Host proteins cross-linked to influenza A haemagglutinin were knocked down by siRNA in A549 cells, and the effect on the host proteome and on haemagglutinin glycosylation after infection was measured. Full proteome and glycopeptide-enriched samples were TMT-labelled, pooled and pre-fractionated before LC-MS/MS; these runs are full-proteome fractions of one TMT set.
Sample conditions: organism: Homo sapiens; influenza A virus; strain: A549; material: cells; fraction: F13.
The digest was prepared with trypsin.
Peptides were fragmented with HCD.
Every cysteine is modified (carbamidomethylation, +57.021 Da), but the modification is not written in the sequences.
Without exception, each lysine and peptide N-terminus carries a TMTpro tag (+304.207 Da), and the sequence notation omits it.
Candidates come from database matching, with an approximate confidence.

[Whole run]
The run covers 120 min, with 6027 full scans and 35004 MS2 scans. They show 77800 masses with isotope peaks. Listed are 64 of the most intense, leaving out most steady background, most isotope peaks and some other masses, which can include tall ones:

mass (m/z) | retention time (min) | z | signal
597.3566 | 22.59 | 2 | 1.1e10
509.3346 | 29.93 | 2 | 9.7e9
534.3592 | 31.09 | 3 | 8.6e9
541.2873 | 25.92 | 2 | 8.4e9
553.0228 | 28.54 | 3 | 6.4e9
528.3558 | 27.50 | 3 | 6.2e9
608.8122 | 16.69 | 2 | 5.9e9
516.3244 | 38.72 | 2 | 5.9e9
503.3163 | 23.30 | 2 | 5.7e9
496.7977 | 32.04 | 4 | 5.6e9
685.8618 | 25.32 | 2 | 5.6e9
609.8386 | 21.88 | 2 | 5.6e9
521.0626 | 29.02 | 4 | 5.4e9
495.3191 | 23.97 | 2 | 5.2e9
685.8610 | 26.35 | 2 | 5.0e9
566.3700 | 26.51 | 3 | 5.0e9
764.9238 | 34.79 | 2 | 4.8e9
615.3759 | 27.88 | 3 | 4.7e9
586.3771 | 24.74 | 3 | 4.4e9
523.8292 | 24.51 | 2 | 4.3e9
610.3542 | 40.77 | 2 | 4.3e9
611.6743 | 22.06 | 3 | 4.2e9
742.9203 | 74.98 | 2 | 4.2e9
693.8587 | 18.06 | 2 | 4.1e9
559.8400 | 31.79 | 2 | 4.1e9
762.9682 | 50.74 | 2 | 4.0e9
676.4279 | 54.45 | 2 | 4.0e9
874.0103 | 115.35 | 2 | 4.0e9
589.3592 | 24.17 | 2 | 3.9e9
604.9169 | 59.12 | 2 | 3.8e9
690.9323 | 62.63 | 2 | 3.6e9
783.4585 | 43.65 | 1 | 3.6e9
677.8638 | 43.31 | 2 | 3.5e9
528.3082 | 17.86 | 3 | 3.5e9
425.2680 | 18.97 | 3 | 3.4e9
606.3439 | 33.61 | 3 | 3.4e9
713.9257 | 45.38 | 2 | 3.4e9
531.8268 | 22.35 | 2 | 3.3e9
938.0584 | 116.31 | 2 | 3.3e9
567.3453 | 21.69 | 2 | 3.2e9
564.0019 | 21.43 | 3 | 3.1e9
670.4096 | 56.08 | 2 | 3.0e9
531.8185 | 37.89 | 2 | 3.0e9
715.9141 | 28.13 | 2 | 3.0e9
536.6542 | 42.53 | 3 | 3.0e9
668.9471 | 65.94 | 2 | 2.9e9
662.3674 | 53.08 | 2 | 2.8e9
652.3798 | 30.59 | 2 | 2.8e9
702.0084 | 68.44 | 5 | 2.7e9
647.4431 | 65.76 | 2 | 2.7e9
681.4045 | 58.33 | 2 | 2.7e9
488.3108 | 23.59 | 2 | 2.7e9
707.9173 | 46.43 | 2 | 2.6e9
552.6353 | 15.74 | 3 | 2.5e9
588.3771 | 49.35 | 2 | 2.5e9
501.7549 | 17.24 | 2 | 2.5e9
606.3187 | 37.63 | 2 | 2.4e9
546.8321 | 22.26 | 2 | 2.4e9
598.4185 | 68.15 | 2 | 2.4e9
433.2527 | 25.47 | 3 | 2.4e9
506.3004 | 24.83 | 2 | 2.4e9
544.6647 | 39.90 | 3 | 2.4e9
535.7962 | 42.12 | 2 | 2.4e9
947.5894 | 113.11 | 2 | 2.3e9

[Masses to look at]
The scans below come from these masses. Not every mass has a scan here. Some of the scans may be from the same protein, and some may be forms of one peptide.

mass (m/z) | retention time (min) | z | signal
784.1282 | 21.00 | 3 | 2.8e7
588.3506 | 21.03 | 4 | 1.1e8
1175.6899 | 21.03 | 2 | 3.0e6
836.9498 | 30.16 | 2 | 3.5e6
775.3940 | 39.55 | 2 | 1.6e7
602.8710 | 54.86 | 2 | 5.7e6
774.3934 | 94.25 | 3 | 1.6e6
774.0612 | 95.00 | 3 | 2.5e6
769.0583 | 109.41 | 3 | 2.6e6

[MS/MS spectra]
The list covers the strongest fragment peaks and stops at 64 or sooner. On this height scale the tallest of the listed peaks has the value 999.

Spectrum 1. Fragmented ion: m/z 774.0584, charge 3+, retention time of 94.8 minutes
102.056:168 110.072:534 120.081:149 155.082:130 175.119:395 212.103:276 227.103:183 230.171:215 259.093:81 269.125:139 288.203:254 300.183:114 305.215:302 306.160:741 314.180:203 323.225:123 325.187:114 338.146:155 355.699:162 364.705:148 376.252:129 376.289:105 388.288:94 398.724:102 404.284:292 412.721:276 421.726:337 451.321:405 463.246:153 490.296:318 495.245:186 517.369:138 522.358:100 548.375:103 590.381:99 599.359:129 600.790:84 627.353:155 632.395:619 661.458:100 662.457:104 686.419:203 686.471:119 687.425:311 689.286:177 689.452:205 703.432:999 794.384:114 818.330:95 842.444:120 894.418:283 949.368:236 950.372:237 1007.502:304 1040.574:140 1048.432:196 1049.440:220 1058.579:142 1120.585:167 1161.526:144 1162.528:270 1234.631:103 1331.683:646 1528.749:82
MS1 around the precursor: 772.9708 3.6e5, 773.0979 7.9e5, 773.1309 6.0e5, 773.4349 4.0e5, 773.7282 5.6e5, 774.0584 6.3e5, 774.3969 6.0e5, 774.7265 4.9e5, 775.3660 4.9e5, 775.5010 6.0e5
Peak assignments:
m/z 175.119: y1+ +R
m/z 288.203: y2+ +L
m/z 894.418: y7+
m/z 1007.502: y8+ +L
m/z 1120.585: y9+ +L
m/z 1234.631: y10+ +N
m/z 1331.683: y11+ +P
m/z 490.296: b3+ +GAG
m/z 627.353: b4+ +H
m/z 314.180: b4++
m/z 364.705: b5++ +T
m/z 842.444: b6+ +N
m/z 421.726: b6++
m/z 495.245: b7++ +M[Oxidation]
m/z 600.790: b9++ +PN
m/z 355.699: b5-H2O++
m/z 412.721: b6-H2O++
m/z 599.359: a4+
m/z 325.187: int. PNL
m/z 102.056: imm. E
m/z 110.072: imm. H
m/z 305.215: cleaved tag
Suggested sequence: GAGHTNM[Oxidation]PNLLNTMMELR
Conf.: 0.98
From: Chromodomain-helicase-DNA-binding protein 8 (CHD8, Q9HCK8)

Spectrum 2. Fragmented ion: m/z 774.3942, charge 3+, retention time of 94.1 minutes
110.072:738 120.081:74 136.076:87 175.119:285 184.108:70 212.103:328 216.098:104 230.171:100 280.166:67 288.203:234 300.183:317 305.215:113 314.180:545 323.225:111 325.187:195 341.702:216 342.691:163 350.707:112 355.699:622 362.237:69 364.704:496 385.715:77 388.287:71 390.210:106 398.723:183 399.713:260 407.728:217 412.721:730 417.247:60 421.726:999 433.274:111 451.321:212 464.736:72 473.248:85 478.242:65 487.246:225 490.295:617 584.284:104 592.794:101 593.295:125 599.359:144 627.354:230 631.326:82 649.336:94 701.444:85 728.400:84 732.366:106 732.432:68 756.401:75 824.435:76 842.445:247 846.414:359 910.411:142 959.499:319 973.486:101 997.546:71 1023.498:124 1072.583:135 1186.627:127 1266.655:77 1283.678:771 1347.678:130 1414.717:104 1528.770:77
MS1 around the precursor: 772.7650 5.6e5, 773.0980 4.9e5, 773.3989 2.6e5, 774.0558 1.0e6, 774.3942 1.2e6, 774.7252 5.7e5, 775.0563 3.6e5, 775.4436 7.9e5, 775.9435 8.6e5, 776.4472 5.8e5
Peak assignments:
m/z 175.119: y1+ +R
m/z 288.203: y2+ +L
m/z 417.247: y3+ +E
m/z 910.411: y7+
m/z 1023.498: y8+ +L
m/z 1347.678: y11+ +PNL
m/z 362.237: b1+ +G
m/z 433.274: b2+ +A
m/z 490.295: b3+ +G
m/z 627.354: b4+ +H
m/z 314.180: b4++
m/z 728.400: b5+ +T
m/z 364.704: b5++
m/z 842.445: b6+ +N
m/z 421.726: b6++
m/z 973.486: b7+ +M
m/z 487.246: b7++
m/z 592.794: b9++ +PN
m/z 649.336: b10++ +L
m/z 631.326: y5-CH4SO+
m/z 846.414: y7-CH4SO+
m/z 959.499: y8-CH4SO+
m/z 1072.583: y9-CH4SO+
m/z 1186.627: y10-CH4SO+
m/z 1283.678: y11-CH4SO+
m/z 1414.717: y12-CH4SO+
m/z 1528.770: y13-CH4SO+
m/z 355.699: b5-H2O++
m/z 824.435: b6-H2O+
m/z 412.721: b6-H2O++
m/z 478.242: b7-H2O++
m/z 584.284: b9-NH3++
m/z 599.359: a4+
m/z 184.108: int. PN-CO
m/z 212.103: int. PN
m/z 216.098: int. TN
m/z 325.187: int. PNL
m/z 110.072: imm. H
m/z 305.215: cleaved tag
m/z 593.295: b9++ isotope
Suggested sequence: GAGHTNMPNLLNTM[Oxidation]MELR at M+1
Conf.: 0.50
Other contenders: GAGHTNMPNLLNTMM[Oxidation]ELR at M+1, 0.45
From: Chromodomain-helicase-DNA-binding protein 8 (CHD8, Q9HCK8)

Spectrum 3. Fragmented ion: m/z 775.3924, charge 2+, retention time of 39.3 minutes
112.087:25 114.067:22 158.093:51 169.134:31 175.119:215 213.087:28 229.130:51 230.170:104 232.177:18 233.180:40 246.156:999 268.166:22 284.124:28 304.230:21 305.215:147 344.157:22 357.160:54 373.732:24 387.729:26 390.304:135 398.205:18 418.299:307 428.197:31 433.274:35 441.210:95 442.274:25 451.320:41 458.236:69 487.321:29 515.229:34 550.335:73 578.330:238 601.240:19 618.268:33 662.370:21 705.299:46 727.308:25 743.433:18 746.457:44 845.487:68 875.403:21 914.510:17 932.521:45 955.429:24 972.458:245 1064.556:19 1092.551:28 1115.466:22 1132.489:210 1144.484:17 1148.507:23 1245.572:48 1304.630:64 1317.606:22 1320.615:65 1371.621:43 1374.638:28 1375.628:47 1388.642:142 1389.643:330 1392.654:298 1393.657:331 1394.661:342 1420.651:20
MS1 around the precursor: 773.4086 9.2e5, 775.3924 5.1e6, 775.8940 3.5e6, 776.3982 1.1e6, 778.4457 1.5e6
Peak assignments:
m/z 175.119: y1+ +R
m/z 246.156: y2+ +A
m/z 458.236: y4+ +PD
m/z 618.268: y5+ +C
m/z 705.299: y6+ +S
m/z 875.403: y8+ +VA
m/z 972.458: y9+ +P
m/z 1132.489: y10+ +C
m/z 418.299: b1+ +L
m/z 578.330: b2+ +C
m/z 845.487: b5+ +PVA
m/z 932.521: b6+ +S
m/z 1092.551: b7+ +C
m/z 1304.630: b9+ +PD
m/z 158.093: y1-NH3+
m/z 229.130: y2-NH3+
m/z 344.157: y3-NH3+
m/z 441.210: y4-NH3+
m/z 601.240: y5-NH3+
m/z 955.429: y9-NH3+
m/z 1115.466: y10-NH3+
m/z 914.510: b6-H2O+
m/z 390.304: a1+
m/z 550.335: a2+
m/z 1064.556: a7+
m/z 213.087: int. PD
m/z 268.166: int. PVA
m/z 284.124: int. PDA
m/z 357.160: int. CPV
m/z 428.197: int. CPVA
m/z 515.229: int. PVASC
m/z 112.087: imm. R-NH3
m/z 305.215: cleaved tag
Suggested sequence: LCPVASCPDAR
Conf.: 0.99
From: Leucine-rich repeat and WD repeat-containing protein 1 (LRWD1, Q9UFC0)

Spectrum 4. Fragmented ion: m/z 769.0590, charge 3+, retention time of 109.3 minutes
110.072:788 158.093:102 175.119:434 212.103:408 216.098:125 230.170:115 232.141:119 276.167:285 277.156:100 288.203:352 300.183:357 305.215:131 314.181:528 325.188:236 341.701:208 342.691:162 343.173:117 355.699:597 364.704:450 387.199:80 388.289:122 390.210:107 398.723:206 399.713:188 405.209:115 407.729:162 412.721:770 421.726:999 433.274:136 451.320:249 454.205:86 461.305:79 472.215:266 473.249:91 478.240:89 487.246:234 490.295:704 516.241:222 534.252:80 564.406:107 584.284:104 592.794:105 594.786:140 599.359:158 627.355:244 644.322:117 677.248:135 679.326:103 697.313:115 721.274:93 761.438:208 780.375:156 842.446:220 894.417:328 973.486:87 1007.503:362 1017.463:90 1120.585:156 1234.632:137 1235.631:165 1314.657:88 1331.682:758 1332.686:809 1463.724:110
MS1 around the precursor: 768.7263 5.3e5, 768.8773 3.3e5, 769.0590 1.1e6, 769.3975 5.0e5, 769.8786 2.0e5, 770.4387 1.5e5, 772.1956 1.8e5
Peak assignments:
m/z 175.119: y1+ +R
m/z 288.203: y2+ +L
m/z 679.326: y5+ +MME
m/z 780.375: y6+ +T
m/z 894.417: y7+ +N
m/z 1007.503: y8+ +L
m/z 1120.585: y9+ +L
m/z 1234.632: y10+ +N
m/z 1331.682: y11+ +P
m/z 433.274: b2+ +GA
m/z 490.295: b3+ +G
m/z 627.355: b4+ +H
m/z 314.181: b4++
m/z 364.704: b5++ +T
m/z 842.446: b6+ +N
m/z 421.726: b6++
m/z 973.486: b7+ +M
m/z 487.246: b7++
m/z 592.794: b9++ +PN
m/z 158.093: y1-NH3+
m/z 1314.657: y11-NH3+
m/z 355.699: b5-H2O++
m/z 412.721: b6-H2O++
m/z 478.240: b7-H2O++
m/z 584.284: b9-NH3++
m/z 599.359: a4+
m/z 212.103: int. PN
m/z 216.098: int. TN
m/z 325.188: int. PNL
m/z 110.072: imm. H
m/z 305.215: cleaved tag
m/z 1235.631: y10+ isotope
m/z 1332.686: y11+ isotope
Suggested sequence: GAGHTNMPNLLNTMMELR at M+1
Conf.: 0.99
From: Chromodomain-helicase-DNA-binding protein 8 (CHD8, Q9HCK8)

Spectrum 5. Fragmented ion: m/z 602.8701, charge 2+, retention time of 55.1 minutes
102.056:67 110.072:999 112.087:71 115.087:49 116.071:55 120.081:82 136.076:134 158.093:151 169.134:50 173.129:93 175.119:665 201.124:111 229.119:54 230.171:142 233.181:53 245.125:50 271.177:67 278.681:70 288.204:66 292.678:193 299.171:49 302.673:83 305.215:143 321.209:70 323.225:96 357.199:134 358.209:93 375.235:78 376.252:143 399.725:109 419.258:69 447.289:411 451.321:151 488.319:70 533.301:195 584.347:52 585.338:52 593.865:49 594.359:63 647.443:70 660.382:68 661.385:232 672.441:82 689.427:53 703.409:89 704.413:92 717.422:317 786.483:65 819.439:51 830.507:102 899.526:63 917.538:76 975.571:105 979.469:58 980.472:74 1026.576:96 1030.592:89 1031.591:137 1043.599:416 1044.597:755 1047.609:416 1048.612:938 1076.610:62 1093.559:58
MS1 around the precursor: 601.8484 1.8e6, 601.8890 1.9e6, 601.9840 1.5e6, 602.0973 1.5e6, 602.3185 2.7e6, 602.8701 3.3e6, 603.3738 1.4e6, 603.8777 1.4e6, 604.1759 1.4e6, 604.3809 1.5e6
Peak assignments:
m/z 175.119: y1+ +R
m/z 288.204: y2+ +L
m/z 375.235: y3+ +S
m/z 488.319: y4+ +I
m/z 672.441: y6+ +AI
m/z 786.483: y7+ +N
m/z 419.258: b1+ +N
m/z 533.301: b2+ +N
m/z 717.422: b4+ +AI
m/z 830.507: b5+ +I
m/z 917.538: b6+ +S
m/z 158.093: y1-NH3+
m/z 271.177: y2-NH3+
m/z 358.209: y3-NH3+
m/z 899.526: b6-H2O+
m/z 689.427: a4+
m/z 593.865: prec-H2O++
m/z 594.359: prec-NH3++
m/z 299.171: int. NAI
m/z 112.087: imm. R-NH3
m/z 305.215: cleaved tag
Suggested sequence: NNAIISLR
Conf.: 0.99
From: Zinc transporter ZIP10 (SLC39A10, Q9ULF5)

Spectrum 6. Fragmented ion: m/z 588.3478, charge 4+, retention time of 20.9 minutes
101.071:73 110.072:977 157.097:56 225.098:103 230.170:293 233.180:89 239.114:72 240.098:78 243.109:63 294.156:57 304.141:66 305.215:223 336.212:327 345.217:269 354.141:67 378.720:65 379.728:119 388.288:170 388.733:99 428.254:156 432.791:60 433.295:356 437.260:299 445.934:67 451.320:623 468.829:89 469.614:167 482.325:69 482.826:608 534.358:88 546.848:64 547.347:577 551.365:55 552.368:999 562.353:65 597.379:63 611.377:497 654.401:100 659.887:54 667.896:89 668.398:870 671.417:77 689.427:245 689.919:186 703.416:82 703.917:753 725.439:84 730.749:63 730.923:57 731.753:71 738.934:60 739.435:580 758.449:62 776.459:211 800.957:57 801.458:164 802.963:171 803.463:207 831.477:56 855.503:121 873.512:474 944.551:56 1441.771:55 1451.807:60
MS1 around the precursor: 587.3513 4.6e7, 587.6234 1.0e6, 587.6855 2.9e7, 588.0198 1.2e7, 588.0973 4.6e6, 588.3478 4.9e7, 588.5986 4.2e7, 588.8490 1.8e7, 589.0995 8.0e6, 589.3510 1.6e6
Peak assignments:
m/z 451.320: y1+ +K
m/z 552.368: y2+ +T
m/z 689.427: y3+ +H
m/z 345.217: y3++
m/z 776.459: y4+ +S
m/z 388.733: y4++
m/z 873.512: y5+ +P
m/z 437.260: y5++
m/z 944.551: y6+ +A
m/z 433.295: b2++ +QK
m/z 482.826: b3++ +V
m/z 547.347: b4++ +E
m/z 611.377: b5++ +Q
m/z 668.398: b6++ +N
m/z 703.917: b7++ +A
m/z 739.435: b8++ +A
m/z 831.477: b10++ +PS
m/z 534.358: y2-H2O+
m/z 671.417: y3-H2O+
m/z 336.212: y3-H2O++
m/z 758.449: y4-H2O+
m/z 379.728: y4-H2O++
m/z 855.503: y5-H2O+
m/z 428.254: y5-H2O++
m/z 659.887: b6-NH3++
m/z 730.923: b8-NH3++
m/z 225.098: int. SH
m/z 239.114: int. HT
m/z 243.109: int. QN
m/z 101.071: imm. Q
m/z 110.072: imm. H
m/z 305.215: cleaved tag
Suggested sequence: QKVEQNAAPSHTK
Conf.: 0.99
From: Small ribosomal subunit protein uS11m (MRPS11, P82912)

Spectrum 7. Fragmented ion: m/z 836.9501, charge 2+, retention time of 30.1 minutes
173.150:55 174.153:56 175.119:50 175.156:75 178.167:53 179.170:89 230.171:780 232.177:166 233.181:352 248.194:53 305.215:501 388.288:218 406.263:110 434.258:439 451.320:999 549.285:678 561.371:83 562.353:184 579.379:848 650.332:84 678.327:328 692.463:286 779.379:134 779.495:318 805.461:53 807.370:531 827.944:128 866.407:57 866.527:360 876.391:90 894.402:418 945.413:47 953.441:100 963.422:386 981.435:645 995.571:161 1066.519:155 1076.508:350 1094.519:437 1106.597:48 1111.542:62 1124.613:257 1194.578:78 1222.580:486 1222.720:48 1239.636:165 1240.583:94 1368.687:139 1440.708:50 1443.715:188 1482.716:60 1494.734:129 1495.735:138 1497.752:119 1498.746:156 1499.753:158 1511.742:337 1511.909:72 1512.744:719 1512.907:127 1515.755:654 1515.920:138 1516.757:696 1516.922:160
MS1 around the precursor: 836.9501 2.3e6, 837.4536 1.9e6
Peak assignments:
m/z 451.320: y1+ +K
m/z 579.379: y2+ +Q
m/z 692.463: y3+ +I
m/z 779.495: y4+ +S
m/z 866.527: y5+ +S
m/z 995.571: y6+ +E
m/z 1124.613: y7+ +E
m/z 1239.636: y8+ +D
m/z 434.258: b1+ +E
m/z 549.285: b2+ +D
m/z 678.327: b3+ +E
m/z 807.370: b4+ +E
m/z 894.402: b5+ +S
m/z 981.435: b6+ +S
m/z 1094.519: b7+ +I
m/z 1222.580: b8+ +Q
m/z 561.371: y2-H2O+
m/z 562.353: y2-NH3+
m/z 1106.597: y7-H2O+
m/z 876.391: b5-H2O+
m/z 963.422: b6-H2O+
m/z 1076.508: b7-H2O+
m/z 406.263: a1+
m/z 650.332: a3+
m/z 779.379: a4+
m/z 866.407: a5+
m/z 953.441: a6+
m/z 1066.519: a7+
m/z 1194.578: a8+
m/z 827.944: prec-H2O++
m/z 305.215: cleaved tag
Suggested sequence: EDEESSIQK
Conf.: 0.99
From: Chromodomain-helicase-DNA-binding protein 8 (CHD8, Q9HCK8)

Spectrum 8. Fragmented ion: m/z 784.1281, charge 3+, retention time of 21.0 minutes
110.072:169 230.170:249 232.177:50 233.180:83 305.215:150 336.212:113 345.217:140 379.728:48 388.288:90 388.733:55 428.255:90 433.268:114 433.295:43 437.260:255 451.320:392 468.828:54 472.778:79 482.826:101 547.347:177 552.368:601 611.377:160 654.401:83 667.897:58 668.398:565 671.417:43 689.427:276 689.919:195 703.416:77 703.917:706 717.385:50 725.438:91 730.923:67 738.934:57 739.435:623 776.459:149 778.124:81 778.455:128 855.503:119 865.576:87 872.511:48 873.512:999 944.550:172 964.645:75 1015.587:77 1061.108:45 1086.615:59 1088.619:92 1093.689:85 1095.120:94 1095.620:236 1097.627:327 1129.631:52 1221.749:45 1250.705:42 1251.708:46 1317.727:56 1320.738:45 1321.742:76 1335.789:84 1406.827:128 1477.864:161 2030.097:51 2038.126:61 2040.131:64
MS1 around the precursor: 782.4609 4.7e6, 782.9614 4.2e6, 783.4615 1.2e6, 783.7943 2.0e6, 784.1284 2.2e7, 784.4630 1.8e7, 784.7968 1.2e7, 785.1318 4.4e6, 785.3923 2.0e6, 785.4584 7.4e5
The same neutral mass as scan 6, at another charge and at about the same time. Shared peaks include scan 6's y2+, y3+, y3++, y4+, y4++, y5+, y5++ and y6+.
Peak assignments:
m/z 451.320: y1+ +K
m/z 552.368: y2+ +T
m/z 689.427: y3+ +H
m/z 345.217: y3++
m/z 776.459: y4+ +S
m/z 388.733: y4++
m/z 873.512: y5+ +P
m/z 437.260: y5++
m/z 944.550: y6+ +A
m/z 472.778: y6++
m/z 1015.587: y7+ +A
m/z 1129.631: y8+ +N
m/z 865.576: b2+ +QK
m/z 433.295: b2++
m/z 964.645: b3+ +V
m/z 482.826: b3++
m/z 1093.689: b4+ +E
m/z 547.347: b4++
m/z 1221.749: b5+ +Q
m/z 611.377: b5++
m/z 1335.789: b6+ +N
m/z 668.398: b6++
m/z 1406.827: b7+ +A
m/z 703.917: b7++
m/z 1477.864: b8+ +A
m/z 739.435: b8++
m/z 671.417: y3-H2O+
m/z 336.212: y3-H2O++
m/z 379.728: y4-H2O++
m/z 855.503: y5-H2O+
m/z 428.255: y5-H2O++
m/z 730.923: b8-NH3++
m/z 778.124: prec-H2O+++
m/z 778.455: prec-NH3+++
m/z 110.072: imm. H
m/z 305.215: cleaved tag
Suggested sequence: QKVEQNAAPSHTK
Conf.: 0.99
From: Small ribosomal subunit protein uS11m (MRPS11, P82912)

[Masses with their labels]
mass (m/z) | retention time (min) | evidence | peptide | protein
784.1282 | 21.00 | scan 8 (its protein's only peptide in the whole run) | QKVEQNAAPSHTK | MRPS11 (rests on one peptide)
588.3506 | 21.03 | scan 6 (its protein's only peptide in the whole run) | QKVEQNAAPSHTK | MRPS11 (rests on one peptide)
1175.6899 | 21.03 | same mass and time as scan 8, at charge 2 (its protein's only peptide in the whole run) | QKVEQNAAPSHTK | MRPS11 (rests on one peptide)
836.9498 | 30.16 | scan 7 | EDEESSIQK | CHD8
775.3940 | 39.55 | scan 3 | LCPVASCPDAR | LRWD1
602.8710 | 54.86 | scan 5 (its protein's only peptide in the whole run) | NNAIISLR | SLC39A10 (rests on one peptide)
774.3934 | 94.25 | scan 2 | GAGHTNMPNLLNTM[Oxidation]MELR at M+1 (site uncertain) | CHD8
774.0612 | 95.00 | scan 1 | GAGHTNM[Oxidation]PNLLNTMMELR | CHD8
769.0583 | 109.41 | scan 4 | GAGHTNMPNLLNTMMELR at M+1 | CHD8

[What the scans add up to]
- Scans 1, 2, 4 and 7: 2 peptides of Chromodomain-helicase-DNA-binding protein 8 (CHD8, Q9HCK8). These scans cover residues 565-573 and 1075-1092 of its 2581 residues.